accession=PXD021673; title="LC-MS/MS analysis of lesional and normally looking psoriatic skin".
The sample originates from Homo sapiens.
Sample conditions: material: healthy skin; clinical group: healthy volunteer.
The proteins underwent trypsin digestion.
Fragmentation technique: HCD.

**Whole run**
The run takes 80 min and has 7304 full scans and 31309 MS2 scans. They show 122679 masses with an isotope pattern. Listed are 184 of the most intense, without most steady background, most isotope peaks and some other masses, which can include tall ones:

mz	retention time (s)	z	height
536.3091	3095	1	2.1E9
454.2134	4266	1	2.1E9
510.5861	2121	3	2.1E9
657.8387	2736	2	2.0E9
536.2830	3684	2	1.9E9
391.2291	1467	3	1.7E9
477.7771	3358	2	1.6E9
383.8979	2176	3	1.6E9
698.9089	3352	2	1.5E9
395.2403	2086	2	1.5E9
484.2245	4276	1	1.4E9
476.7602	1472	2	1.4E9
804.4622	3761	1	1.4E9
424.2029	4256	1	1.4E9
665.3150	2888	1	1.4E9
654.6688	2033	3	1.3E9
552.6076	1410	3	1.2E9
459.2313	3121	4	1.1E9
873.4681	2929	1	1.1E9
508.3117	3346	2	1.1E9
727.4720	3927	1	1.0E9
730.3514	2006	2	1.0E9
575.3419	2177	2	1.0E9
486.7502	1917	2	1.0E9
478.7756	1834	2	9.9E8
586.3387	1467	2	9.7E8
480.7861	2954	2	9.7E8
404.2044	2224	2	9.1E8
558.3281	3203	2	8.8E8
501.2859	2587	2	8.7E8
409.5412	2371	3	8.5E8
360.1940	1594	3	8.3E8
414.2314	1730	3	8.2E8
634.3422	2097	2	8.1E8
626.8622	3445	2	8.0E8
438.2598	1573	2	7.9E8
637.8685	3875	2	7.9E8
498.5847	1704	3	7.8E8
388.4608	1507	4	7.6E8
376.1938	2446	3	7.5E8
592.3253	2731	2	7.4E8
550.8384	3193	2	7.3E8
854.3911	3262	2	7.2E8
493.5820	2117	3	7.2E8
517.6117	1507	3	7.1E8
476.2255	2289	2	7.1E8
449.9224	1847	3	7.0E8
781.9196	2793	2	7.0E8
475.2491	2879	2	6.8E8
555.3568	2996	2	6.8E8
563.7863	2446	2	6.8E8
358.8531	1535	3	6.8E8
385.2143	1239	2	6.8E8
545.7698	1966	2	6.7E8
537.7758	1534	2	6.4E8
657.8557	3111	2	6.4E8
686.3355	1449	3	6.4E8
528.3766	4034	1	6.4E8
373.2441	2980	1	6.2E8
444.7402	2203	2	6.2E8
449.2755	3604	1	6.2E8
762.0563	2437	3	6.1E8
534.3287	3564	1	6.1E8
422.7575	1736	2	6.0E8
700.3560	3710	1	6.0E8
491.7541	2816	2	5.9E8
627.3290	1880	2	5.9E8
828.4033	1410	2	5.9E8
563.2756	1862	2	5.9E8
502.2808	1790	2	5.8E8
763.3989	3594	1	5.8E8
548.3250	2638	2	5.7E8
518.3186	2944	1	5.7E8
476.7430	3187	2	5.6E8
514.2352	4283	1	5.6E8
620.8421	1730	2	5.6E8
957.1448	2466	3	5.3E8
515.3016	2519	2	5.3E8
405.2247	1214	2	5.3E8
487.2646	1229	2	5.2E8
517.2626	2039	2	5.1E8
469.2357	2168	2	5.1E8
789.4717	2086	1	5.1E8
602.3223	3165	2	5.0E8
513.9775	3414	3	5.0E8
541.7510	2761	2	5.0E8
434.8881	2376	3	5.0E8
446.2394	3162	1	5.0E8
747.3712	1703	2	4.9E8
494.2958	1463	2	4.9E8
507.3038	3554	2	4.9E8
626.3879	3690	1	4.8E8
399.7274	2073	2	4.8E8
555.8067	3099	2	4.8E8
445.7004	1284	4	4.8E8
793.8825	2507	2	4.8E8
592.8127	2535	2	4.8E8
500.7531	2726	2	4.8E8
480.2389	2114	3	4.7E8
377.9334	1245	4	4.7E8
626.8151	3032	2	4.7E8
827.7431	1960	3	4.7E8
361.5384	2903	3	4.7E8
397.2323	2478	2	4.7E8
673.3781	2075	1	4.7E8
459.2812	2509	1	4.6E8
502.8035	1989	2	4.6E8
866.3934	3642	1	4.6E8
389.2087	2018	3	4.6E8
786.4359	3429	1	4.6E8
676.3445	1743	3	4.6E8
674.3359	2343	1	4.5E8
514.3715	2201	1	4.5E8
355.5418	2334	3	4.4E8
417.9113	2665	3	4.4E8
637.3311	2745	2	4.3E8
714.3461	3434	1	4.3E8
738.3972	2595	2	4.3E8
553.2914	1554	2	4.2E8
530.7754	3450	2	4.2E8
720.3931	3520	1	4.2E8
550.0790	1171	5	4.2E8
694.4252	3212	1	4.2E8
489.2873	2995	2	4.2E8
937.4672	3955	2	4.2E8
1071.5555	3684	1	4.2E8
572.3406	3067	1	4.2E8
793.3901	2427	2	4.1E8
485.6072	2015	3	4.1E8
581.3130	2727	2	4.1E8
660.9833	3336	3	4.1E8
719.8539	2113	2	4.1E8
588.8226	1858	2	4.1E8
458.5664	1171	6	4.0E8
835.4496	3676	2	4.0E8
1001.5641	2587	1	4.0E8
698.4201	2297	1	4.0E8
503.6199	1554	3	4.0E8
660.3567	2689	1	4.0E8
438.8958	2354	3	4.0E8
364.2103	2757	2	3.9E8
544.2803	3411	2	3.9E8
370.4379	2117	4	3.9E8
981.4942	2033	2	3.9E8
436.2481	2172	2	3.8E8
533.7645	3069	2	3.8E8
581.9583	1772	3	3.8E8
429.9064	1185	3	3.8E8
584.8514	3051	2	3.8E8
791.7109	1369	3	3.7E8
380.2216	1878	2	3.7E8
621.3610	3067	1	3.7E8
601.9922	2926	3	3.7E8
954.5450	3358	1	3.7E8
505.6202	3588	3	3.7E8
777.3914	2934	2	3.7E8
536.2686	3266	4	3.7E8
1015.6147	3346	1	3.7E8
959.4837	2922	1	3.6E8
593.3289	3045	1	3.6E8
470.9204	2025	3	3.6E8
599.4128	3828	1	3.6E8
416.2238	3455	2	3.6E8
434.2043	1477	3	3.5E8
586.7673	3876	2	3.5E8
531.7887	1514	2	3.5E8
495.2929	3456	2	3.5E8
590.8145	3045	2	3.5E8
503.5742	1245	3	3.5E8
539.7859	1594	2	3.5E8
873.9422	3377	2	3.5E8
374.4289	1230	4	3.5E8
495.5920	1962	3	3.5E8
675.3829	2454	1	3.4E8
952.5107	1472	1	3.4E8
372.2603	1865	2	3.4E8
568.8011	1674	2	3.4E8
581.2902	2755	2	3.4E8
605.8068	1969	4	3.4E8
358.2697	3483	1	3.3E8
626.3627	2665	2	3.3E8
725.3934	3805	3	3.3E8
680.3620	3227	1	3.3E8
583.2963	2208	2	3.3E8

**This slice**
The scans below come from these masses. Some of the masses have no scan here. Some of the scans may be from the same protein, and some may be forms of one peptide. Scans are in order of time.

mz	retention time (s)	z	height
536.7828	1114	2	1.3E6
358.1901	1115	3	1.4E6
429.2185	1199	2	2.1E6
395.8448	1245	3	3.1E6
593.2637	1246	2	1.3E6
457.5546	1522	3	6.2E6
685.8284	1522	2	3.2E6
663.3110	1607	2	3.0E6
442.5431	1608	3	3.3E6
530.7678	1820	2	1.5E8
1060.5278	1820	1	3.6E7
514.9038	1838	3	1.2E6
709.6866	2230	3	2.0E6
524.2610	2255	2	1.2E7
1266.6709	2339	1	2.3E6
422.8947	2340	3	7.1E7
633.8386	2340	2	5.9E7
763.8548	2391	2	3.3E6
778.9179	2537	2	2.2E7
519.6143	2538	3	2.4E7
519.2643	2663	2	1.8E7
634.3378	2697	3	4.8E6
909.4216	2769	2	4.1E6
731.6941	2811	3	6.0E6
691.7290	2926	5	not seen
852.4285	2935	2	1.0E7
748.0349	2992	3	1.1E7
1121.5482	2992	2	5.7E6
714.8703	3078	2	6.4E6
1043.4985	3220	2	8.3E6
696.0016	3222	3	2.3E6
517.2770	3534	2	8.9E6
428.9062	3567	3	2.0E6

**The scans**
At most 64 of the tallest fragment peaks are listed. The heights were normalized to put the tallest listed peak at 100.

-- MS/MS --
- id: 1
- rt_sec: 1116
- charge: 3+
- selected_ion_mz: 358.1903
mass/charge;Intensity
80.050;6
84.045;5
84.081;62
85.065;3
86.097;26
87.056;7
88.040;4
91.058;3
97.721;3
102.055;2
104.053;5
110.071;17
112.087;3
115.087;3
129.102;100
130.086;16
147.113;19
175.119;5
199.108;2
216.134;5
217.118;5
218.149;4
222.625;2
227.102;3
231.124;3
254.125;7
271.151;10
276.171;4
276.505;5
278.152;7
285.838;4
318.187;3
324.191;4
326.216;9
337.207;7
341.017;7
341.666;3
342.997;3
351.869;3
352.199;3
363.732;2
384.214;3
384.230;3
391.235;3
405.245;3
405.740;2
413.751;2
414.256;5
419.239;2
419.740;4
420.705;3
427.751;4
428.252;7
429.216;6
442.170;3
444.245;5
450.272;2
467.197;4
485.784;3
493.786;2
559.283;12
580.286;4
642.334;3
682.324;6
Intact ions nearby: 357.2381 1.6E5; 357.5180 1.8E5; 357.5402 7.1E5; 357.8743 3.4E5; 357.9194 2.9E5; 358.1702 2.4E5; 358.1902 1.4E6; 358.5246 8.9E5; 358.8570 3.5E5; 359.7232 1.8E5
Annotation: 147.113 y1, 278.152 y2, 391.235 y3, 642.334 y5, 429.216 y7++, 216.134 b2, 682.324 b6, 341.666 b6++, 129.102 y1-H2O, 130.086 y1-NH3, 420.705 y7-NH3++, 199.108 b2-NH3, 467.197 internal TNNH, 84.081 imm(K-NH3), 86.097 imm(L/I), 87.056 imm(N), 104.053 imm(M), 110.071 imm(H)
Top hit: SKTNNHIMK
Posterior probability: 0.99
Alternative assignments: -
Source protein: Heparin cofactor 2 (SERPIND1, P05546)

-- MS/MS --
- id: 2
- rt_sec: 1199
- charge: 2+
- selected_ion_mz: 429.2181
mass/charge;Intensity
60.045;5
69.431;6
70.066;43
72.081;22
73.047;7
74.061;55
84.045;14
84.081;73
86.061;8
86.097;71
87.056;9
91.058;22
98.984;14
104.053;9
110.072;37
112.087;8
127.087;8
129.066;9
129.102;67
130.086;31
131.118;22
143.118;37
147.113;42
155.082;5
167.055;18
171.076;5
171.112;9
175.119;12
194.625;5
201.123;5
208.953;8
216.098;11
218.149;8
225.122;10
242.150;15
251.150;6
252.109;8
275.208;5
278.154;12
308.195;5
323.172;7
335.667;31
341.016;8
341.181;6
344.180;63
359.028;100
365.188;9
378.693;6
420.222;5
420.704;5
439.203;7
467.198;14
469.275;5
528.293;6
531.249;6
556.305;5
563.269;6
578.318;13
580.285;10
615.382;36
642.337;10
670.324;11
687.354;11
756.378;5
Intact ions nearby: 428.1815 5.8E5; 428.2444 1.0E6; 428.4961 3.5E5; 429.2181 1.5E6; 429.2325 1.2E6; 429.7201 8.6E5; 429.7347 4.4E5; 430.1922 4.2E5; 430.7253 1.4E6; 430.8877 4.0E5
Relative to scan 1, the neutral mass is about 215.13 Da lighter. Recurring here: scan 1's y1, y2 and y5. Shifted by that mass: scan 1's b6 to 467.198 (b4 here).
Annotation: 147.113 y1, 278.154 y2, 528.293 y4, 642.337 y5, 756.378 y6, 378.693 y6++, 216.098 b2, 467.198 b4, 580.285 b5, 129.102 y1-H2O, 130.086 y1-NH3, 74.061 a1, 439.203 a4, 420.704 prec-NH3++, 84.081 imm(K-NH3), 86.097 imm(L/I), 87.056 imm(N), 104.053 imm(M), 110.072 imm(H)
Top hit: TNNHIMK
Posterior probability: 0.99
Alternative assignments: -
Source protein: Heparin cofactor 2 (SERPIND1, P05546)

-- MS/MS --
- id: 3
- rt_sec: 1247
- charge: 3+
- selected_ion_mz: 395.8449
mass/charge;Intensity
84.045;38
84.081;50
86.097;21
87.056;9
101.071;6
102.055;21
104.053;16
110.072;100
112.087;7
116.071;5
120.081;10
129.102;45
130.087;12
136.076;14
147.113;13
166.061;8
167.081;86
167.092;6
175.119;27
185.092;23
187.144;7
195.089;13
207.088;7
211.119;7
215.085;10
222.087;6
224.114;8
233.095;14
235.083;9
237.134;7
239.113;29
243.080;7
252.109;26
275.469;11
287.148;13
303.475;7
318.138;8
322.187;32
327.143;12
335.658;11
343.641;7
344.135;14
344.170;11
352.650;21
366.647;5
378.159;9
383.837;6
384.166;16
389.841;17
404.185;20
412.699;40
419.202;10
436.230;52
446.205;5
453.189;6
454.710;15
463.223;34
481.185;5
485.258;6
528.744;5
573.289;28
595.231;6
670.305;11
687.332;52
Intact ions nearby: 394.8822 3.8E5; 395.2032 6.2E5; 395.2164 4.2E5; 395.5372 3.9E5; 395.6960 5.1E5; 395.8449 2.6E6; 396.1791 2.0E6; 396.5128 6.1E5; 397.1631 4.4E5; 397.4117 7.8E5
Annotation: 175.119 y1, 322.187 y2, 436.230 y3, 573.289 y4, 287.148 y4++, 687.332 y5, 344.170 y5++, 412.699 y6++, 275.469 y6+++, 463.223 y7++, 528.744 y8++, 419.202 y3-NH3, 670.305 y5-NH3, 335.658 y5-NH3++, 404.185 y6-NH3++, 454.710 y7-NH3++, 243.080 b2-H2O, 481.185 b4-H2O, 595.231 b5-H2O, 366.647 b6-H2O++, 102.055 a1, 233.095 a2, 389.841 prec-H2O+++, 211.119 internal TH-CO, 224.114 internal HN-CO, 239.113 internal TH, 252.109 internal HN, 84.045 imm(E-H2O), 87.056 imm(N), 104.053 imm(M), 110.072 imm(H), 112.087 imm(R-NH3), 120.081 imm(F)
Top hit: EMTHNHNFR
Posterior probability: 0.99
Alternative assignments: -
Source protein: Heparin cofactor 2 (SERPIND1, P05546)

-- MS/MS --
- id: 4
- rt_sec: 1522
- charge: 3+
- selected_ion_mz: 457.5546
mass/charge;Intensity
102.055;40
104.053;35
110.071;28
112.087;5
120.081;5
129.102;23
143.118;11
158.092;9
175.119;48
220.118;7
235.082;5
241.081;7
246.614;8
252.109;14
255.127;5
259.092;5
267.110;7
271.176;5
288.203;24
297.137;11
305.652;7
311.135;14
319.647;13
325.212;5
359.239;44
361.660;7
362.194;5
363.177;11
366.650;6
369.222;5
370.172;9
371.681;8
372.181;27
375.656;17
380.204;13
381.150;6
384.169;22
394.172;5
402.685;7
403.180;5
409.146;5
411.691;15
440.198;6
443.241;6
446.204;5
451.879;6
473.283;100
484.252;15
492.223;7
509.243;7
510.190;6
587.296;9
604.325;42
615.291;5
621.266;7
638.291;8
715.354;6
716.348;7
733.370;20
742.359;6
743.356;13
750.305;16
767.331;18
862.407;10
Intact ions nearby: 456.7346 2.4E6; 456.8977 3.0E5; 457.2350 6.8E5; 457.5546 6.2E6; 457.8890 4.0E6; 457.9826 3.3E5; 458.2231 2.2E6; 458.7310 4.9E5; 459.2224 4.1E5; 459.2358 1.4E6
Annotation: 175.119 y1, 288.203 y2, 359.239 y3, 473.283 y4, 604.325 y5, 733.370 y6, 862.407 y7, 380.204 b3, 509.243 b4, 255.127 b4++, 638.291 b5, 319.647 b5++, 767.331 b6, 384.169 b6++, 158.092 y1-NH3, 271.176 y2-NH3, 587.296 y5-NH3, 715.354 y6-H2O, 362.194 b3-H2O, 363.177 b3-NH3, 492.223 b4-NH3, 246.614 b4-NH3++, 621.266 b5-NH3, 311.135 b5-NH3++, 750.305 b6-NH3, 375.656 b6-NH3++, 451.879 prec-NH3+++, 241.081 internal EE-H2O, 252.109 internal NH, 259.092 internal EE, 267.110 internal HE, 381.150 internal NHE, 510.190 internal NHEE, 102.055 imm(E), 104.053 imm(M), 110.071 imm(H), 112.087 imm(R-NH3)
Top hit: KNHEEEMNALR
Posterior probability: 0.99
Alternative assignments: -
Source protein: Keratin, type I cytoskeletal 14 (KRT14, P02533) (or a close relative)

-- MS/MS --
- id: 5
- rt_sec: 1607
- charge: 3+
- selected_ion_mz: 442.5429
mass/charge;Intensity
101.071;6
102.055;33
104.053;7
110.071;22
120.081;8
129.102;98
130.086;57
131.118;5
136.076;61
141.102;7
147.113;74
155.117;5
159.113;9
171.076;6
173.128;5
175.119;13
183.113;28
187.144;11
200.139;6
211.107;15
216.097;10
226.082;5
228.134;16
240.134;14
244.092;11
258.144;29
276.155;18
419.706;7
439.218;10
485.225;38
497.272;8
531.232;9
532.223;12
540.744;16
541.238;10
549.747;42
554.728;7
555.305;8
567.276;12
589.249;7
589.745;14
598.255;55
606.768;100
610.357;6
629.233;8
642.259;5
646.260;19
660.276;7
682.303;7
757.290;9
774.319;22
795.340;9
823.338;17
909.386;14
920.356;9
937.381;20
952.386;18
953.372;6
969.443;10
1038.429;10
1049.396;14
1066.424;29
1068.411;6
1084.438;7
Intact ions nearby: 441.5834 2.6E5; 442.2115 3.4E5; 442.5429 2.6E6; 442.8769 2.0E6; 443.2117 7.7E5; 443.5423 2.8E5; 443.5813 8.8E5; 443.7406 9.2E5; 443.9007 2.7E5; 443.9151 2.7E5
Annotation: 147.113 y1, 276.155 y2, 439.218 y3, 567.276 y4, 682.303 y5, 419.706 y6++, 969.443 y7, 485.225 y7++, 549.747 y8++, 606.768 y9++, 228.134 b2, 129.102 y1-H2O, 130.086 y1-NH3, 258.144 y2-H2O, 540.744 y8-H2O++, 541.238 y8-NH3++, 598.255 y9-NH3++, 211.107 b2-NH3, 200.139 a2, 216.097 internal NE-CO, 226.082 internal NE-H2O, 244.092 internal NE, 531.232 internal NEMR, 101.071 imm(Q), 102.055 imm(E), 104.053 imm(M), 136.076 imm(Y)
Top hit: LNEMRDQYEK
Posterior probability: 0.99
Alternative assignments: -
Source protein: Keratin, type I cytoskeletal 14 (KRT14, P02533) (or a close relative)

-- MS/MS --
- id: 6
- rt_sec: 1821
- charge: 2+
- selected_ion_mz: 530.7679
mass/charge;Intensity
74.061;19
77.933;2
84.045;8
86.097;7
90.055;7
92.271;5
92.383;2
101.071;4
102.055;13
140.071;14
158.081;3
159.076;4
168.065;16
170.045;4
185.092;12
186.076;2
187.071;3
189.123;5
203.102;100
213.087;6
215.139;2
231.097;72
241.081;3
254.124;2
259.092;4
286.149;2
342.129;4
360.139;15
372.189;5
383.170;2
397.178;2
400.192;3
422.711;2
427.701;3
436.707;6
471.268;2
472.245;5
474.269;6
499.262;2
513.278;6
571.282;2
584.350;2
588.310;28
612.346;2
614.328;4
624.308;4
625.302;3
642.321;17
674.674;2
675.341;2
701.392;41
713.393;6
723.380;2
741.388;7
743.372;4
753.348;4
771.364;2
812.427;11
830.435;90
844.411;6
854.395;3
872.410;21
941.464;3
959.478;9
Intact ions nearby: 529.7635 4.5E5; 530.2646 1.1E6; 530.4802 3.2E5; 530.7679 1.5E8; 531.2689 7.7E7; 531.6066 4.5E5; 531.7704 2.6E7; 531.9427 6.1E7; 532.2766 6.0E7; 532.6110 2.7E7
Annotation: 90.055 y1, 189.123 y2, 474.269 y4, 588.310 y5, 701.392 y6, 830.435 y7, 959.478 y8, 231.097 b2, 360.139 b3, 743.372 b6, 372.189 b6++, 872.410 b7, 436.707 b7++, 571.282 y5-NH3, 286.149 y5-NH3++, 812.427 y7-H2O, 941.464 y8-H2O, 213.087 b2-H2O, 342.129 b3-H2O, 854.395 b7-H2O, 427.701 b7-H2O++, 74.061 a1, 203.102 a2, 844.411 a7, 241.081 internal EE-H2O, 259.092 internal EE, 400.192 internal NRE, 499.262 internal NREV, 513.278 internal ELNR, 84.045 imm(E-H2O), 86.097 imm(L/I), 102.055 imm(E)
Top hit: TEELNREVA
Posterior probability: 0.99
Alternative assignments: -
Source protein: Keratin, type I cytoskeletal 14 (KRT14, P02533) (or a close relative)

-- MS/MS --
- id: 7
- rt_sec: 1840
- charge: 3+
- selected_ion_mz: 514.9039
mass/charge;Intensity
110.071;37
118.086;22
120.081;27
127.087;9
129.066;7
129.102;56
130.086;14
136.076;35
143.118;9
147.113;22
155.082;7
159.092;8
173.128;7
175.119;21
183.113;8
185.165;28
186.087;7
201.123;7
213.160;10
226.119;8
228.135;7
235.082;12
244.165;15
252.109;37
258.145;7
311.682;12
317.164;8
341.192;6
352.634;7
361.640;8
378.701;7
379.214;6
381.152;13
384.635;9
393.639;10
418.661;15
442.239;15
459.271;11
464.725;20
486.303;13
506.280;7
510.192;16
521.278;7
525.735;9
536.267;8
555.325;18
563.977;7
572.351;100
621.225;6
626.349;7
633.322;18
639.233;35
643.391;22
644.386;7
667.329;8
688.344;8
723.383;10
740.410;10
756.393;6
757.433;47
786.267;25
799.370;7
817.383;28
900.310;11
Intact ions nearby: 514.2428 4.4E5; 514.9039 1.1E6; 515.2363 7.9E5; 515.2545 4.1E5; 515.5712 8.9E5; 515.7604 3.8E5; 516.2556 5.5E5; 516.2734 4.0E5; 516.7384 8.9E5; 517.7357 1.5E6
Annotation: 118.086 y1, 459.271 y4, 572.351 y5, 643.391 y6, 757.433 y7, 379.214 y7++, 252.109 b2, 381.152 b3, 510.192 b4, 639.233 b5, 786.267 b6, 393.639 b6++, 900.310 b7, 228.135 y2-H2O, 442.239 y4-NH3, 555.325 y5-NH3, 740.410 y7-NH3, 235.082 b2-NH3, 621.225 b5-H2O, 384.635 b6-H2O++, 186.087 internal NA, 110.071 imm(H)
Top hit: NHEEEM[+15.9949]NALRGQV
Posterior probability: 0.99
Alternative assignments: -
Source protein: Keratin, type I cytoskeletal 14 (KRT14, P02533) (or a close relative)

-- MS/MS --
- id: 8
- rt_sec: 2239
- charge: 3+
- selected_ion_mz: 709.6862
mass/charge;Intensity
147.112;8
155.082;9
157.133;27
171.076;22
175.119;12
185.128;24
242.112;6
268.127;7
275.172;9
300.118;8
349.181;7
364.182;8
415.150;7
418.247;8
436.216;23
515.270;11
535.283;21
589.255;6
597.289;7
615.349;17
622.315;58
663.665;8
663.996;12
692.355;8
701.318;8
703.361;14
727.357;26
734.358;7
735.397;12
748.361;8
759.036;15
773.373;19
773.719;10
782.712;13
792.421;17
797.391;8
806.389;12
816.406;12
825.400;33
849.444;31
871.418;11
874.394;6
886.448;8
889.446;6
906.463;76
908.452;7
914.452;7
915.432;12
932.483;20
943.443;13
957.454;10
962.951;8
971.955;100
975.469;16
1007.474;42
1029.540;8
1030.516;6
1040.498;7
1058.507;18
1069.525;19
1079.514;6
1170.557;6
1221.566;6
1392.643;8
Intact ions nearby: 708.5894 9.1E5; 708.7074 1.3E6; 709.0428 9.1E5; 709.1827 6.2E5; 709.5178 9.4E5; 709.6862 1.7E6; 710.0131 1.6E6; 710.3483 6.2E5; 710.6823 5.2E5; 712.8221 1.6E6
Annotation: 175.119 y1, 349.181 y3, 436.216 y4, 535.283 y5, 622.315 y6, 735.397 y7, 792.421 y8, 849.444 y9, 906.463 y10, 1069.525 y11, 871.418 y17++, 943.443 y19++, 971.955 y20++, 1007.474 y21++, 185.128 b2, 773.373 b8, 957.454 b10, 1058.507 b11, 1221.566 b12, 1392.643 b15, 889.446 y10-NH3, 962.951 y20-H2O++, 1040.498 b11-H2O, 157.133 a2, 1030.516 a11
Top hit: LAGGSC[+57.0215]RAPSTYGGGLSVSSSR
Posterior probability: 0.90
Alternative assignments: -
Source protein: Keratin, type I cytoskeletal 14 (KRT14, P02533) (or a close relative)

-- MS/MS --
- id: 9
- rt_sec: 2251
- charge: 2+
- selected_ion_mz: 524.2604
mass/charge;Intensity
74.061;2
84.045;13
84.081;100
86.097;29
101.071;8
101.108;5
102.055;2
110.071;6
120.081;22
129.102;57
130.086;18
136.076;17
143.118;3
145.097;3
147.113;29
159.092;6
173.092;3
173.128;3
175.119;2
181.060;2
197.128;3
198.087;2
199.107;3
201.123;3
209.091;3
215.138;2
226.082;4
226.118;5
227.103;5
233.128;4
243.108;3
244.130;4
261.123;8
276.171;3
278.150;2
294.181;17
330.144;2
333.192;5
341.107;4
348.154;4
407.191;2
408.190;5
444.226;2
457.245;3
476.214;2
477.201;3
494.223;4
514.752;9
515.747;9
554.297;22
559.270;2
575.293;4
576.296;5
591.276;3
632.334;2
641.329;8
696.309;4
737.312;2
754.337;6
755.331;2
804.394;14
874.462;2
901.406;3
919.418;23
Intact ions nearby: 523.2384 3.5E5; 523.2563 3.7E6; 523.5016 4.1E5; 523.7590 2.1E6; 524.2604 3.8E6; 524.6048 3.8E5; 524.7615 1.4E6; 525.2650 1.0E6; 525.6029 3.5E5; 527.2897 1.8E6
Annotation: 147.113 y1, 294.181 y2, 457.245 y3, 554.297 y4, 641.329 y5, 804.394 y6, 919.418 y7, 244.130 b2, 407.191 b3, 494.223 b4, 591.276 b5, 754.337 b6, 901.406 b7, 129.102 y1-H2O, 130.086 y1-NH3, 276.171 y2-H2O, 226.118 b2-H2O, 227.103 b2-NH3, 476.214 b4-H2O, 477.201 b4-NH3, 737.312 b6-NH3, 101.108 a1, 515.747 prec-NH3++, 233.128 internal PY-CO, 261.123 internal PY, 330.144 internal YSP-H2O, 348.154 internal YSP, 408.190 internal PYF, 84.081 imm(K-NH3), 120.081 imm(F), 136.076 imm(Y)
Top hit: KDYSPYFK
Posterior probability: 0.99
Alternative assignments: -
Source protein: Keratin, type I cytoskeletal 14 (KRT14, P02533) (or a close relative)

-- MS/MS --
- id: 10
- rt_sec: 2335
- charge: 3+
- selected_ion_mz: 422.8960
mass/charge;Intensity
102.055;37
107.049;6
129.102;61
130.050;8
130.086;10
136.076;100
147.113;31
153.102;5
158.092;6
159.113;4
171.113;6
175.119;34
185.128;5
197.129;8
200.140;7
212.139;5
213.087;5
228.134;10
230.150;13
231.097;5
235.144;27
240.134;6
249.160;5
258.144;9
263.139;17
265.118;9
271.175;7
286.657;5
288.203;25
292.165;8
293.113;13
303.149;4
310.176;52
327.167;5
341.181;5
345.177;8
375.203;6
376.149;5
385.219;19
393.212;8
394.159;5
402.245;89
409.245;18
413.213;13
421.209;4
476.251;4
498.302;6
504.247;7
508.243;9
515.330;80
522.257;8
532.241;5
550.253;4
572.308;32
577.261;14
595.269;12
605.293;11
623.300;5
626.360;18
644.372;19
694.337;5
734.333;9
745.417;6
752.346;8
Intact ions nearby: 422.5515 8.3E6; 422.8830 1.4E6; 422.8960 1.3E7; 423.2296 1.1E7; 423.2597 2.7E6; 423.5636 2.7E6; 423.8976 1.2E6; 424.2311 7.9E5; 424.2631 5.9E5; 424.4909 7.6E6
Annotation: 175.119 y1, 288.203 y2, 402.245 y3, 515.330 y4, 644.372 y5, 745.417 y6, 230.150 b2, 393.212 b3, 522.257 b4, 623.300 b5, 752.346 b6, 158.092 y1-NH3, 271.175 y2-NH3, 385.219 y3-NH3, 498.302 y4-NH3, 626.360 y5-H2O, 212.139 b2-H2O, 375.203 b3-H2O, 504.247 b4-H2O, 605.293 b5-H2O, 303.149 b5-H2O++, 734.333 b6-H2O, 200.140 internal LN-CO, 213.087 internal ET-H2O, 228.134 internal LN, 231.097 internal ET, 265.118 internal YE-CO, 292.165 internal KY, 293.113 internal YE, 376.149 internal YET-H2O, 394.159 internal YET, 421.209 internal KYE, 102.055 imm(E), 136.076 imm(Y)
Top hit: TKYETELNLR
Posterior probability: 0.98
Alternative assignments: -
Source protein: Keratin, type I cytoskeletal 14 (KRT14, P02533) (or a close relative)
Probable co-eluting peptide: KESYSVYVYK [z=3] - 147.113 y1, 258.144 b2, 310.176 y2, 345.177 b3, 409.245 y3, 508.243 b4, 572.308 y4, 595.269 b5, 694.337 b6

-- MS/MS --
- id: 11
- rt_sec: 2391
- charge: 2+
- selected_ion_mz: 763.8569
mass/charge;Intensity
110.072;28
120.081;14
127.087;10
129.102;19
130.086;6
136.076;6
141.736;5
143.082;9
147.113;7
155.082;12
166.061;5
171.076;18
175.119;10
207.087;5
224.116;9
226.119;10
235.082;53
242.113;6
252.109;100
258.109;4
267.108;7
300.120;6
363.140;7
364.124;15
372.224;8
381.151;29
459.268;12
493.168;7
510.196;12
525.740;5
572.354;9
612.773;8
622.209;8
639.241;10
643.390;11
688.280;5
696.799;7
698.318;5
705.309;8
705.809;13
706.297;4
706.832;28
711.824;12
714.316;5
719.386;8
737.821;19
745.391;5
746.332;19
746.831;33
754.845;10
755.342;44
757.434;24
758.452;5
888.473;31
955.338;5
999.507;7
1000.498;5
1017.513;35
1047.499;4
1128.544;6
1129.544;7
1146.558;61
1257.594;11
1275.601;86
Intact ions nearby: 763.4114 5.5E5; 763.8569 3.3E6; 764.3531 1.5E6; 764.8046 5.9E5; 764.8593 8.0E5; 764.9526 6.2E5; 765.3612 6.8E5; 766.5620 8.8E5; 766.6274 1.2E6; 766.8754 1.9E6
Compared with scan 7, the neutral mass is about 15.99 Da lighter. The peaks in common include scan 7's b2, b3, b4, b5, y4, y5, y6 and y7.
Annotation: 459.268 y4, 572.354 y5, 643.390 y6, 757.434 y7, 888.473 y8, 1017.513 y9, 1146.558 y10, 1275.601 y11, 706.832 y12++, 252.109 b2, 381.151 b3, 510.196 b4, 639.241 b5, 612.773 b10++, 705.309 b12++, 999.507 y9-H2O, 1000.498 y9-NH3, 1128.544 y10-H2O, 1129.544 y10-NH3, 1257.594 y11-H2O, 698.318 y12-NH3++, 235.082 b2-NH3, 363.140 b3-H2O, 364.124 b3-NH3, 493.168 b4-NH3, 622.209 b5-NH3, 696.799 b12-NH3++, 224.116 a2, 754.845 prec-H2O++, 755.342 prec-NH3++, 267.108 internal HE, 110.072 imm(H), 705.809 b12++ iso1
Top hit: NHEEEMNALRGQV
Posterior probability: 0.99
Alternative assignments: -
Source protein: Keratin, type I cytoskeletal 14 (KRT14, P02533) (or a close relative)

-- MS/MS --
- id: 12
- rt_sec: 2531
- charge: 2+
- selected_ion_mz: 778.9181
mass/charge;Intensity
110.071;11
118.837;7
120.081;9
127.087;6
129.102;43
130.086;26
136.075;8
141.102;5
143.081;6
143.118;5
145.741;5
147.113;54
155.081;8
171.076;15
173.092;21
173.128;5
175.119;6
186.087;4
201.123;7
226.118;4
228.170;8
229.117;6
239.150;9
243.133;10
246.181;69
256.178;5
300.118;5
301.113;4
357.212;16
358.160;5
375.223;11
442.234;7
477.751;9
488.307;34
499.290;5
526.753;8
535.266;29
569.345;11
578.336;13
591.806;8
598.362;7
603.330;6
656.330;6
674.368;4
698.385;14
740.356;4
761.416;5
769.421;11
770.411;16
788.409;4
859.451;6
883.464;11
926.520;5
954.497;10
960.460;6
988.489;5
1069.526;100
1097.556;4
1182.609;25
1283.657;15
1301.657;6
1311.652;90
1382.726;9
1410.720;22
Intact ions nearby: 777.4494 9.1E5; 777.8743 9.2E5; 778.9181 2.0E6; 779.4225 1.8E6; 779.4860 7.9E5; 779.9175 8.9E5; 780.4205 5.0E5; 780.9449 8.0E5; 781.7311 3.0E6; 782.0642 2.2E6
Annotation: 147.113 y1, 246.181 y2, 375.223 y3, 488.307 y4, 603.330 y5, 674.368 y6, 788.409 y7, 859.451 y8, 988.489 y9, 1301.657 y12, 256.178 b2, 569.345 b5, 698.385 b6, 769.421 b7, 883.464 b8, 442.234 b8++, 954.497 b9, 477.751 b9++, 1069.526 b10, 535.266 b10++, 1182.609 b11, 591.806 b11++, 1311.652 b12, 656.330 b12++, 1410.720 b13, 129.102 y1-H2O, 130.086 y1-NH3, 228.170 y2-H2O, 357.212 y3-H2O, 1283.657 y12-H2O, 239.150 b2-NH3, 526.753 b10-NH3++, 1382.726 a13, 186.087 internal AN, 201.123 internal DL-CO, 229.117 internal DL, 243.133 internal LE, 301.113 internal NAD, 358.160 internal DLE
Top hit: VRALEEANADLEVK
Posterior probability: 0.99
Alternative assignments: -
Source protein: Keratin, type I cytoskeletal 14 (KRT14, P02533) (or a close relative)

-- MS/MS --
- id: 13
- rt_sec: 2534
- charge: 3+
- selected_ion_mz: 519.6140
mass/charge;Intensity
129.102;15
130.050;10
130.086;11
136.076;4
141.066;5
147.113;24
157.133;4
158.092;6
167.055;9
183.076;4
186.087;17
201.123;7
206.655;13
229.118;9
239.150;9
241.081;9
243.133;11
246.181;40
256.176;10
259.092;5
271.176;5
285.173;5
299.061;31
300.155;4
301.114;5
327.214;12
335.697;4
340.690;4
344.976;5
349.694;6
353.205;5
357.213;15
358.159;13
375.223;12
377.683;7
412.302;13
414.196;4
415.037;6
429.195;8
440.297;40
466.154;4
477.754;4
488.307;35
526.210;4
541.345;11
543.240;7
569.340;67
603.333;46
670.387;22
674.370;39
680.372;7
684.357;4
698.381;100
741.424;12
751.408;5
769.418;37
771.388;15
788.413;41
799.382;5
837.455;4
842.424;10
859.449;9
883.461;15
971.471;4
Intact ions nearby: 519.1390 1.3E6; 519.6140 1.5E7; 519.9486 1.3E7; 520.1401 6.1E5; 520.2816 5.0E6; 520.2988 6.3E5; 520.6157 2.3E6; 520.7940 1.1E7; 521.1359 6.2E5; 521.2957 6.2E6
The same neutral mass as scan 12, at another charge and at about the same time. Recurring here: that scan's y1, y2, y3, y4, y5, y6, y7 and y8.
Annotation: 147.113 y1, 246.181 y2, 375.223 y3, 488.307 y4, 603.333 y5, 674.370 y6, 788.413 y7, 859.449 y8, 256.176 b2, 327.214 b3, 440.297 b4, 569.340 b5, 285.173 b5++, 698.381 b6, 349.694 b6++, 769.418 b7, 883.461 b8, 477.754 b9++, 129.102 y1-H2O, 130.086 y1-NH3, 357.213 y3-H2O, 771.388 y7-NH3, 842.424 y8-NH3, 971.471 y9-NH3, 239.150 b2-NH3, 680.372 b6-H2O, 340.690 b6-H2O++, 751.408 b7-H2O, 412.302 a4, 541.345 a5, 670.387 a6, 741.424 a7, 158.092 internal AN-CO, 186.087 internal AN, 201.123 internal DL-CO, 229.118 internal DL, 241.081 internal EE-H2O, 243.133 internal LE, 259.092 internal EE, 300.155 internal ADL, 301.114 internal NAD, 358.159 internal DLE, 414.196 internal NADL, 429.195 internal ADLE
Top hit: VRALEEANADLEVK
Posterior probability: 0.99
Alternative assignments: -
Source protein: Keratin, type I cytoskeletal 14 (KRT14, P02533) (or a close relative)

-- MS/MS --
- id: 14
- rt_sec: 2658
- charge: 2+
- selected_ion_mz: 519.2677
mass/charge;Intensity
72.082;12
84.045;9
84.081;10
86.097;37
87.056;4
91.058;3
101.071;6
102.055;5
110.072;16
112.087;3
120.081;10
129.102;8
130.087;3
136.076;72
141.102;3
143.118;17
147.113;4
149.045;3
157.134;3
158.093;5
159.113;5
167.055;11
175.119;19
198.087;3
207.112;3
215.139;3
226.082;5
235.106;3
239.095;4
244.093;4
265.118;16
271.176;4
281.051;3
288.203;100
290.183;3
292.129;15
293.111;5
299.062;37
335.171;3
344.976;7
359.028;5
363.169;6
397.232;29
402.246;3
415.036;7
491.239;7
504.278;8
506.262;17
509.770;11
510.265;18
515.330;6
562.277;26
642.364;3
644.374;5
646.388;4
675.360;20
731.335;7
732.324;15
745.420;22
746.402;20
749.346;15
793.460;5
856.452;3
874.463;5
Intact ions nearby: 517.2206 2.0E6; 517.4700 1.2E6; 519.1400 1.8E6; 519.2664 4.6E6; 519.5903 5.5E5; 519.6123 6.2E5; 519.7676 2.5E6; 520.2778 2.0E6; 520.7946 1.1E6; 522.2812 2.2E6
Compared with scan 10, the neutral mass is about 229.15 Da lighter. Recurring here: that scan's y1, y2, y3, y4, y5 and y6. Moved by the same mass: scan 10's b4 to 293.111 (b2 here).
Annotation: 175.119 y1, 288.203 y2, 402.246 y3, 515.330 y4, 644.374 y5, 745.420 y6, 874.463 y7, 293.111 b2, 158.093 y1-NH3, 271.176 y2-NH3, 856.452 y7-H2O, 732.324 b6-H2O, 265.118 a2, 510.265 prec-H2O++, 84.045 imm(E-H2O), 86.097 imm(L/I), 87.056 imm(N), 102.055 imm(E), 112.087 imm(R-NH3), 136.076 imm(Y)
Top hit: YETELNLR
Posterior probability: 0.99
Alternative assignments: -
Source protein: Keratin, type I cytoskeletal 14 (KRT14, P02533) (or a close relative)

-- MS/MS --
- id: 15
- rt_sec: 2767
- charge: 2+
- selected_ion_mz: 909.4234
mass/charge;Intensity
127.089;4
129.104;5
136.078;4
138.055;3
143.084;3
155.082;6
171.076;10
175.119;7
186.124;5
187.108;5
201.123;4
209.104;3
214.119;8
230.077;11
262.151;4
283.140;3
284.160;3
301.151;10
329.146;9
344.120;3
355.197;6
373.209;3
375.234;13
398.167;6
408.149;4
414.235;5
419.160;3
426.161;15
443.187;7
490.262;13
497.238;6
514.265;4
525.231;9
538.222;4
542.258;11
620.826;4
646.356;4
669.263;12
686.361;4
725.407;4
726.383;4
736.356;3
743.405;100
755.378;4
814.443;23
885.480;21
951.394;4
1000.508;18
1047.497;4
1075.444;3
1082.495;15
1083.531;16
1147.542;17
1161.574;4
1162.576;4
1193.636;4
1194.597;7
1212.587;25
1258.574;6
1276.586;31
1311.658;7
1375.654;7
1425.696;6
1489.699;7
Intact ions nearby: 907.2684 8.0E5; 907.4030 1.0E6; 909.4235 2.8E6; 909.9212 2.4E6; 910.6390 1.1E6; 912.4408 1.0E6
Annotation: 175.119 y1, 262.151 y2, 375.234 y3, 490.262 y4, 646.356 y6, 743.405 y7, 814.443 y8, 885.480 y9, 1000.508 y10, 1147.542 y11, 1276.586 y12, 1375.654 y13, 1489.699 y14, 230.077 b3, 329.146 b4, 443.187 b5, 542.258 b6, 1075.444 b11, 726.383 y7-NH3, 1212.587 y12-CH4SO, 1258.574 y12-H2O, 1311.658 y13-CH4SO, 1425.696 y14-CH4SO, 426.161 b5-NH3, 525.231 b6-NH3, 301.151 a4, 514.265 a6, 155.082 internal PG, 186.124 internal VN-CO, 201.123 internal LS, 214.119 internal VN
Top hit: GGDVNVEM[+15.9949]DAAPGVDLSR
Posterior probability: 0.99
Alternative assignments: -
Source protein: Keratin, type I cytoskeletal 14 (KRT14, P02533) (or a close relative)

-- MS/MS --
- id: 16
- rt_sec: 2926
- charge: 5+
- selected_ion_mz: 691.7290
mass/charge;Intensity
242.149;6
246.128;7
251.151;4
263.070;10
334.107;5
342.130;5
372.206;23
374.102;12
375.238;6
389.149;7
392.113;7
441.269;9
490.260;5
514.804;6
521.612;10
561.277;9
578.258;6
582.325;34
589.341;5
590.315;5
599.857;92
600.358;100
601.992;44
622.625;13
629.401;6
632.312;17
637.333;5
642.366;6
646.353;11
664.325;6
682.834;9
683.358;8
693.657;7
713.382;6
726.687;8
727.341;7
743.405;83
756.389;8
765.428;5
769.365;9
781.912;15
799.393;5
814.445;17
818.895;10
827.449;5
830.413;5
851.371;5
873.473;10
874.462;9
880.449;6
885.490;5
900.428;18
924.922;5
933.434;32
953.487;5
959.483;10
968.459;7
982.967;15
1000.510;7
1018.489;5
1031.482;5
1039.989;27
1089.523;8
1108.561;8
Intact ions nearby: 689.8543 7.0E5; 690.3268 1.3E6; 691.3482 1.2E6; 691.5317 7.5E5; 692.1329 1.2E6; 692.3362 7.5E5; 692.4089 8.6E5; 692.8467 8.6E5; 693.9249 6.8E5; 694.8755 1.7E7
Annotation: 375.238 y3, 490.260 y4, 646.353 y6, 743.405 y7, 372.206 y7++, 814.445 y8, 885.490 y9, 1000.510 y10, 769.365 b13++, 818.895 b14++, 933.434 b17++, 622.625 b17+++, 982.967 b18++, 1039.989 b19++, 693.657 b19+++, 1089.523 b20++, 726.687 b20+++, 900.428 y18-H2O++, 924.922 b17-NH3++, 1031.482 b19-NH3++, 334.107 internal M[+15.9949]DA, 374.102 internal EM[+15.9949]D-H2O, 392.113 internal EM[+15.9949]D
Top hit: KNHEEEMNALRGQVGGDVNVEM[+15.9949]DAAPGVDLSR with an M+1 precursor
Posterior probability: 0.90
Alternative assignments: -
Source protein: Keratin, type I cytoskeletal 14 (KRT14, P02533) (or a close relative)

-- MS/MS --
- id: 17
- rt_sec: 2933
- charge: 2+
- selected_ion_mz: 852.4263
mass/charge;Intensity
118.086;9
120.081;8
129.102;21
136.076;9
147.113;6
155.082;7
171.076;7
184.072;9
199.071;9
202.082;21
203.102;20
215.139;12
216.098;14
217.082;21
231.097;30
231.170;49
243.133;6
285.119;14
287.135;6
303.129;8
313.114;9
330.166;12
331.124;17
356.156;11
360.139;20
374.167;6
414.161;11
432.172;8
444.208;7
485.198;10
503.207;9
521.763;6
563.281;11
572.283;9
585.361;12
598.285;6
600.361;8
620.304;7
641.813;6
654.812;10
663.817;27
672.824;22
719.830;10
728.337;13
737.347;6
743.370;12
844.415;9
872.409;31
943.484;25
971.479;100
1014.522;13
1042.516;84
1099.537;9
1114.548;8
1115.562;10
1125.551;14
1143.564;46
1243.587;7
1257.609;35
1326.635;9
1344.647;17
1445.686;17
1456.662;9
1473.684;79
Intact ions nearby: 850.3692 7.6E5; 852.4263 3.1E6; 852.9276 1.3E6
Relative to scan 6, this peptide measures about 643.32 Da heavier. Shared peaks include that scan's b2, b3, b6 and b7.
Annotation: 118.086 y1, 231.170 y2, 231.097 b2, 360.139 b3, 743.370 b6, 872.409 b7, 971.479 b8, 1042.516 b9, 521.763 b9++, 1143.564 b10, 572.283 b10++, 1257.609 b11, 1344.647 b12, 672.824 b12++, 1473.684 b13, 737.347 b13++, 1125.551 b10-H2O, 563.281 b10-H2O++, 620.304 b11-H2O++, 1326.635 b12-H2O, 663.817 b12-H2O++, 1456.662 b13-NH3, 728.337 b13-H2O++, 203.102 a2, 844.415 a7, 943.484 a8, 1014.522 a9, 1115.562 a10, 1445.686 a13, 184.072 internal NS-H2O, 199.071 internal SE-H2O, 202.082 internal NS, 215.139 internal EL-CO, 216.098 internal TN, 217.082 internal SE, 243.133 internal EL, 285.119 internal TNS-H2O, 287.135 internal ATN, 303.129 internal TNS, 313.114 internal NSE-H2O, 330.166 internal SEL, 331.124 internal NSE, 374.167 internal ATNS, 432.172 internal TNSE, 444.208 internal NSEL
Top hit: TEELNREVATNSELV
Posterior probability: 0.99
Alternative assignments: -
Source protein: Keratin, type I cytoskeletal 14 (KRT14, P02533) (or a close relative)

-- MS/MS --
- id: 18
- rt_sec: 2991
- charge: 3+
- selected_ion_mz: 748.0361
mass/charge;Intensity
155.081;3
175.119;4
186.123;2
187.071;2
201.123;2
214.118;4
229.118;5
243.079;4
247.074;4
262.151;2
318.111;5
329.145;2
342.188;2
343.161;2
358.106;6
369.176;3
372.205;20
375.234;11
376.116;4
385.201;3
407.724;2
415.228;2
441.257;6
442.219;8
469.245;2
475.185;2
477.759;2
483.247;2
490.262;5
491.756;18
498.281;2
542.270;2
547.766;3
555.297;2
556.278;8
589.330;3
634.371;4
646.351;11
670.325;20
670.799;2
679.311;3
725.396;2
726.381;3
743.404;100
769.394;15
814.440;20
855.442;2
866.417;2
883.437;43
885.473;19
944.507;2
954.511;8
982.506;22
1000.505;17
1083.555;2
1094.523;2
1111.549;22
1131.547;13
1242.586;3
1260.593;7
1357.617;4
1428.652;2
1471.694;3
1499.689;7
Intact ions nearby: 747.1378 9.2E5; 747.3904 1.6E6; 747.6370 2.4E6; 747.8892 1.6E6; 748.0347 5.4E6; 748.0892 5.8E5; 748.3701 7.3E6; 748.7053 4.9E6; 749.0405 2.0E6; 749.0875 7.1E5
Compared with scan 15, this peptide measures about 424.25 Da heavier. Shared peaks include scan 15's y2, y3, y4, y6, y7, y8, y9 and y10. Moved by the same mass: scan 15's b11 to 1499.689 (b15 here).
Annotation: 175.119 y1, 262.151 y2, 375.234 y3, 490.262 y4, 589.330 y5, 646.351 y6, 743.404 y7, 372.205 y7++, 814.440 y8, 407.724 y8++, 885.473 y9, 1000.505 y10, 1131.547 y11, 1260.593 y12, 342.188 b3, 441.257 b4, 498.281 b5, 555.297 b6, 670.325 b7, 769.394 b8, 385.201 b8++, 883.437 b9, 442.219 b9++, 982.506 b10, 491.756 b10++, 1111.549 b11, 556.278 b11++, 1242.586 b12, 1357.617 b13, 679.311 b13++, 1428.652 b14, 1499.689 b15, 725.396 y7-H2O, 726.381 y7-NH3, 866.417 b9-NH3, 483.247 b10-NH3++, 1094.523 b11-NH3, 547.766 b11-NH3++, 670.799 b13-NH3++, 855.442 a9, 954.511 a10, 1083.555 a11, 1471.694 a15, 155.081 internal PG, 186.123 internal VN-CO, 187.071 internal DA, 201.123 internal LS, 214.118 internal VN, 229.118 internal VE, 247.074 internal MD, 318.111 internal MDA, 329.145 internal DVN, 343.161 internal NVE, 358.106 internal EMD-H2O, 369.176 internal PGVD, 376.116 internal EMD, 475.185 internal VEMD
Top hit: RGQVGGDVNVEMDAAPGVDLSR
Posterior probability: 0.99
Alternative assignments: -
Source protein: Keratin, type I cytoskeletal 14 (KRT14, P02533) (or a close relative)

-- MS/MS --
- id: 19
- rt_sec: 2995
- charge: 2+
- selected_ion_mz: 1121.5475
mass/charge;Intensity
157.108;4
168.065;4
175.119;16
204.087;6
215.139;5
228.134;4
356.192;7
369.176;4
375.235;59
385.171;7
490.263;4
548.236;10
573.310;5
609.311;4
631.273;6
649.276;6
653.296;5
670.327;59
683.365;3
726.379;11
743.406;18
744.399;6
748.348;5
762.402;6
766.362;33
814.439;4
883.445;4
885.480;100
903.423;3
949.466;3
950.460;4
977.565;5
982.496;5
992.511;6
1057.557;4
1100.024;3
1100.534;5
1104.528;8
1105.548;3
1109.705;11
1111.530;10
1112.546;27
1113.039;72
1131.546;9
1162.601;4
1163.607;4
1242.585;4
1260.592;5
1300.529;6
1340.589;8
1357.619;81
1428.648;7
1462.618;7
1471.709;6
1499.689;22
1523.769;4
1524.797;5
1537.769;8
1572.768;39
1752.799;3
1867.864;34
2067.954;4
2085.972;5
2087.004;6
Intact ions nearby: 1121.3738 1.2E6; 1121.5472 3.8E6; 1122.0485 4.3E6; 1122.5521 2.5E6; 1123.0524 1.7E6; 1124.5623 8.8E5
Same neutral mass as scan 18, at another charge and at about the same time. Shared peaks include that scan's y1, y3, y4, y7, y8, y9, y11 and y12.
Annotation: 175.119 y1, 375.235 y3, 490.263 y4, 743.406 y7, 814.439 y8, 885.480 y9, 1131.546 y11, 1260.592 y12, 1572.768 y15, 2085.972 y21, 670.327 b7, 883.445 b9, 982.496 b10, 1111.530 b11, 1242.585 b12, 1357.619 b13, 1428.648 b14, 1499.689 b15, 1867.864 b19, 2067.954 b21, 157.108 y1-H2O, 726.379 y7-NH3, 653.296 b7-NH3, 1340.589 b13-NH3, 1112.546 prec-H2O++, 1113.039 prec-NH3++, 228.134 internal QV, 369.176 internal PGVD
Top hit: RGQVGGDVNVEMDAAPGVDLSR
Posterior probability: 0.99
Alternative assignments: -
Source protein: Keratin, type I cytoskeletal 14 (KRT14, P02533) (or a close relative)

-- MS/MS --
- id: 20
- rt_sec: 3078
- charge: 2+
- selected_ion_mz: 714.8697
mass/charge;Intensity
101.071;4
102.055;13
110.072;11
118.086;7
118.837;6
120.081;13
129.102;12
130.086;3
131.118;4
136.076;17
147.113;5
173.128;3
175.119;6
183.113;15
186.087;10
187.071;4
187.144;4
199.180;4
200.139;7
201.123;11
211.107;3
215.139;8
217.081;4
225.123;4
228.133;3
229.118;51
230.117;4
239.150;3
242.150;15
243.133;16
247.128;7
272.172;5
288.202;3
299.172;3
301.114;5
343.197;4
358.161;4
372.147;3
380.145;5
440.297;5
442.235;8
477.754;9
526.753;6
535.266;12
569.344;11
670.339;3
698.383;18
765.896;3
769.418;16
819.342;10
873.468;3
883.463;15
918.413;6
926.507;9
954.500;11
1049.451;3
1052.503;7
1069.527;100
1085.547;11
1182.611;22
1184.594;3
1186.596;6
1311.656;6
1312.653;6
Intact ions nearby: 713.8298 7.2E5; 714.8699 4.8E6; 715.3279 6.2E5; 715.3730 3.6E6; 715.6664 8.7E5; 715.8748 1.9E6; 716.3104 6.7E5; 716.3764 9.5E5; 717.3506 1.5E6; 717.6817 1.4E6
Against scan 13, this peptide measures about 128.10 Da lighter. The peaks in common include that scan's b4, b5, b6, b7, b8 and b9++. Shifted by that mass: that scan's y2 to 118.086 (y1 here), y3 to 247.128 (y2 here).
Annotation: 118.086 y1, 247.128 y2, 440.297 b4, 569.344 b5, 698.383 b6, 769.418 b7, 883.463 b8, 442.235 b8++, 954.500 b9, 477.754 b9++, 1069.527 b10, 535.266 b10++, 1182.611 b11, 1311.656 b12, 229.118 y2-H2O, 239.150 b2-NH3, 1052.503 b10-NH3, 526.753 b10-NH3++, 926.507 a9, 186.087 internal AN, 187.071 internal AD, 215.139 internal LE-CO, 225.123 internal LE-H2O, 243.133 internal LE, 301.114 internal NAD, 358.161 internal DLE, 102.055 imm(E), 1312.653 b12 iso1
Top hit: VRALEEANADLEV
Posterior probability: 0.99
Alternative assignments: -
Source protein: Keratin, type I cytoskeletal 14 (KRT14, P02533) (or a close relative)

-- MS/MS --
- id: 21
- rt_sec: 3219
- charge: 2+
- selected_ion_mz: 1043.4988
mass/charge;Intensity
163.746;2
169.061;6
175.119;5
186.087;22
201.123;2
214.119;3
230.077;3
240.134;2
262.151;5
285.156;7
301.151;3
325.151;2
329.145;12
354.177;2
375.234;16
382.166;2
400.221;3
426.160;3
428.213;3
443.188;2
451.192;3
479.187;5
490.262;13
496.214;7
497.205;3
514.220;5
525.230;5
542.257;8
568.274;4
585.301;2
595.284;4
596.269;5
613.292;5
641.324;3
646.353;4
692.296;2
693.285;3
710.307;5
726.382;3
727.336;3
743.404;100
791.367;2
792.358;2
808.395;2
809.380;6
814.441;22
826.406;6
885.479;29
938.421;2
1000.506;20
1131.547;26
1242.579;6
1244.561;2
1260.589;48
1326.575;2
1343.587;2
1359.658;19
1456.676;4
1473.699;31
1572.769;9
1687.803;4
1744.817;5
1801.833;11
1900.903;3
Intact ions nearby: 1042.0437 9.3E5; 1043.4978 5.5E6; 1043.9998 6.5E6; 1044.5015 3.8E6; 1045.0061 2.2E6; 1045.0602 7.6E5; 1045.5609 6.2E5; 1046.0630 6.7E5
Relative to scan 19, the neutral mass is about 156.10 Da lighter. Recurring here: that scan's y3, y4, y7, y8, y9, y11, y12 and y15. Shifted by that mass: scan 19's b9 to 727.336 (b8 here), b10 to 826.406 (b9 here), b15 to 1343.587 (b14 here).
Annotation: 175.119 y1, 262.151 y2, 375.234 y3, 490.262 y4, 646.353 y6, 743.404 y7, 814.441 y8, 885.479 y9, 1000.506 y10, 1131.547 y11, 1260.589 y12, 1359.658 y13, 1473.699 y14, 1572.769 y15, 1687.803 y16, 1744.817 y17, 1801.833 y18, 1900.903 y19, 186.087 b2, 285.156 b3, 613.292 b7, 727.336 b8, 826.406 b9, 1343.587 b14, 726.382 y7-NH3, 1242.579 y12-H2O, 1456.676 y14-NH3, 169.061 b2-NH3, 325.151 b4-NH3, 496.214 b6-H2O, 595.284 b7-H2O, 596.269 b7-NH3, 710.307 b8-NH3, 808.395 b9-H2O, 809.380 b9-NH3, 938.421 b10-NH3, 1326.575 b14-NH3, 585.301 a7, 201.123 internal LS, 214.119 internal VN, 230.077 internal GGD, 240.134 internal AAP, 329.145 internal DVN, 428.213 internal DVNV
Top hit: GQVGGDVNVEMDAAPGVDLSR
Posterior probability: 0.99
Alternative assignments: -
Source protein: Keratin, type I cytoskeletal 14 (KRT14, P02533) (or a close relative)

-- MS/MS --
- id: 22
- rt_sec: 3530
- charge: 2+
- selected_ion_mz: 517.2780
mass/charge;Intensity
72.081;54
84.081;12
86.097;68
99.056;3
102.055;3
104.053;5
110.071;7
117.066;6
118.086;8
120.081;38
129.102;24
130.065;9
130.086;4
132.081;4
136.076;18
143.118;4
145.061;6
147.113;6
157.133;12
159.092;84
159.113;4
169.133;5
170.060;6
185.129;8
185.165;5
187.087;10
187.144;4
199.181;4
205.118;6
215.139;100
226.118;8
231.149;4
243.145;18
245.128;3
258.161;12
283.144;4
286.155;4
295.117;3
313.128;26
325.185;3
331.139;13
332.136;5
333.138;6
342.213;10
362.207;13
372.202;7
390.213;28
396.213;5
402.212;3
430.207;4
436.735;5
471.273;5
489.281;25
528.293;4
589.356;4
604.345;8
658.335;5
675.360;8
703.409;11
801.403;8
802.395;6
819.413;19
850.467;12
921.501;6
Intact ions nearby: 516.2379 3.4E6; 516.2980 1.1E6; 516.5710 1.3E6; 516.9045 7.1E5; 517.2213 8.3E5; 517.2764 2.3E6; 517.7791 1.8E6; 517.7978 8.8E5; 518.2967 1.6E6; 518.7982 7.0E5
Annotation: 118.086 y1, 215.139 y2, 362.207 y3, 604.345 y5, 703.409 y6, 145.061 b2, 331.139 b3, 430.207 b4, 819.413 b7, 436.735 y7-NH3++, 313.128 b3-H2O, 801.403 b7-H2O, 117.066 a2, 402.212 a4, 243.145 internal NK, 245.128 internal FP, 258.161 internal WV-CO, 286.155 internal WV, 342.213 internal VNK, 390.213 internal NKF, 489.281 internal VNKF, 528.293 internal WVNK, 72.081 imm(V), 84.081 imm(K-NH3), 120.081 imm(F), 159.092 imm(W)
Top hit: GSWVNKFPV
Posterior probability: 0.99
Alternative assignments: -
Source protein: Heparin cofactor 2 (SERPIND1, P05546)

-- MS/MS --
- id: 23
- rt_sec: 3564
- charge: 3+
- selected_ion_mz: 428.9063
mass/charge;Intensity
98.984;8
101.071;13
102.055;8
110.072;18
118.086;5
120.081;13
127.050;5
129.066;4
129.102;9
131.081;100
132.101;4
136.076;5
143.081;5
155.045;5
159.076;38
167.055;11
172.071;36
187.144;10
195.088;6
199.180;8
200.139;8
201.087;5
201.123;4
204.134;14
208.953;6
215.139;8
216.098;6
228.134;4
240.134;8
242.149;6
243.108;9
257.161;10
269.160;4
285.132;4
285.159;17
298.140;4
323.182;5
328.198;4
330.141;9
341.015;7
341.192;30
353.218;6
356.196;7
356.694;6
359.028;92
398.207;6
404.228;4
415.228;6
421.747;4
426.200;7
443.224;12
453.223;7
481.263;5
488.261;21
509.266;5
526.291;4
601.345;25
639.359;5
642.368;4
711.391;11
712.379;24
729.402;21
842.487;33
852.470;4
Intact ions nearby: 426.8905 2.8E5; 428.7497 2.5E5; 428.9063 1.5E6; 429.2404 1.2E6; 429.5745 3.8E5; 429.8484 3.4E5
Annotation: 204.134 y2, 341.192 y3, 488.261 y4, 601.345 y5, 729.402 y6, 842.487 y7, 421.747 y7++, 159.076 b2, 216.098 b3, 330.141 b4, 443.224 b5, 129.102 y1-H2O, 323.182 y3-H2O, 712.379 y6-NH3, 356.694 y6-NH3++, 426.200 b5-NH3, 131.081 a2, 415.228 a5, 129.066 internal AG, 172.071 internal GN, 195.088 internal HG, 200.139 internal NI-CO, 228.134 internal NI, 242.149 internal LQ, 243.108 internal AGN, 101.071 imm(Q), 110.072 imm(H), 120.081 imm(F)
Top hit: SAGNILQLFHGK
Posterior probability: 0.99
Alternative assignments: -
Source protein: Heparin cofactor 2 (SERPIND1, P05546)

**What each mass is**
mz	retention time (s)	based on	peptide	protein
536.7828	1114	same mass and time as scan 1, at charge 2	SKTNNHIMK	SERPIND1
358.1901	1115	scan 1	SKTNNHIMK	SERPIND1
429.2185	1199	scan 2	TNNHIMK	SERPIND1
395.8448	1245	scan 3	EMTHNHNFR	SERPIND1
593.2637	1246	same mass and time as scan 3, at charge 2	EMTHNHNFR	SERPIND1
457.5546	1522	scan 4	KNHEEEMNALR	KRT14 (or a close relative)
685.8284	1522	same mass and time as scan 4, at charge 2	KNHEEEMNALR	KRT14 (or a close relative)
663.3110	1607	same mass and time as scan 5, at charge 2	LNEMRDQYEK	KRT14 (or a close relative)
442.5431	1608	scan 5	LNEMRDQYEK	KRT14 (or a close relative)
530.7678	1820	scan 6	TEELNREVA	KRT14 (or a close relative)
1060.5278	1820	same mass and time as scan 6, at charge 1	TEELNREVA	KRT14 (or a close relative)
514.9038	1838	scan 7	NHEEEM[+15.9949]NALRGQV	KRT14 (or a close relative)
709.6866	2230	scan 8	LAGGSC[+57.0215]RAPSTYGGGLSVSSSR	KRT14 (or a close relative)
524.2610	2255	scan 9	KDYSPYFK	KRT14 (or a close relative)
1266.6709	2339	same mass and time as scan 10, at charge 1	TKYETELNLR	KRT14 (or a close relative)
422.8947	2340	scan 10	TKYETELNLR	KRT14 (or a close relative)
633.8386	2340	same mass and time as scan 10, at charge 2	TKYETELNLR	KRT14 (or a close relative)
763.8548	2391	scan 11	NHEEEMNALRGQV	KRT14 (or a close relative)
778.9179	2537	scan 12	VRALEEANADLEVK	KRT14 (or a close relative)
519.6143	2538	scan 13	VRALEEANADLEVK	KRT14 (or a close relative)
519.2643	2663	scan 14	YETELNLR	KRT14 (or a close relative)
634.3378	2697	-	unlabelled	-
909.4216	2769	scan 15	GGDVNVEM[+15.9949]DAAPGVDLSR	KRT14 (or a close relative)
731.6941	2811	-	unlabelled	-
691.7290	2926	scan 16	KNHEEEMNALRGQVGGDVNVEM[+15.9949]DAAPGVDLSR with an M+1 precursor	KRT14 (or a close relative)
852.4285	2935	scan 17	TEELNREVATNSELV	KRT14 (or a close relative)
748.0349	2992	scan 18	RGQVGGDVNVEMDAAPGVDLSR	KRT14 (or a close relative)
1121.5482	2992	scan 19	RGQVGGDVNVEMDAAPGVDLSR	KRT14 (or a close relative)
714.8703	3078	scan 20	VRALEEANADLEV	KRT14 (or a close relative)
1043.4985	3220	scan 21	GQVGGDVNVEMDAAPGVDLSR	KRT14 (or a close relative)
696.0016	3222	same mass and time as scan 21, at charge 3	GQVGGDVNVEMDAAPGVDLSR	KRT14 (or a close relative)
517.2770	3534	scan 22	GSWVNKFPV	SERPIND1
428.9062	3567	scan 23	SAGNILQLFHGK	SERPIND1

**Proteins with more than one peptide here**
- Scans 1, 2, 3, 22 and 23: 5 peptides of Heparin cofactor 2 (SERPIND1, P05546). These scans cover residues 109-120, 260-268 and 297-314 of its 499 residues.
- Scans 4, 5, 6, 7, 8, 9, 10, 11, 12, 13, 14, 15, 16, 17, 18, 19, 20 and 21: 15 peptides of Keratin, type I cytoskeletal 14 (KRT14, P02533). These scans cover residues 35-56, 133-146, 160-167, 202-211, 251-282, 284-293 and 310-324 of its 472 residues. 9 of the peptides could also come from a close relative.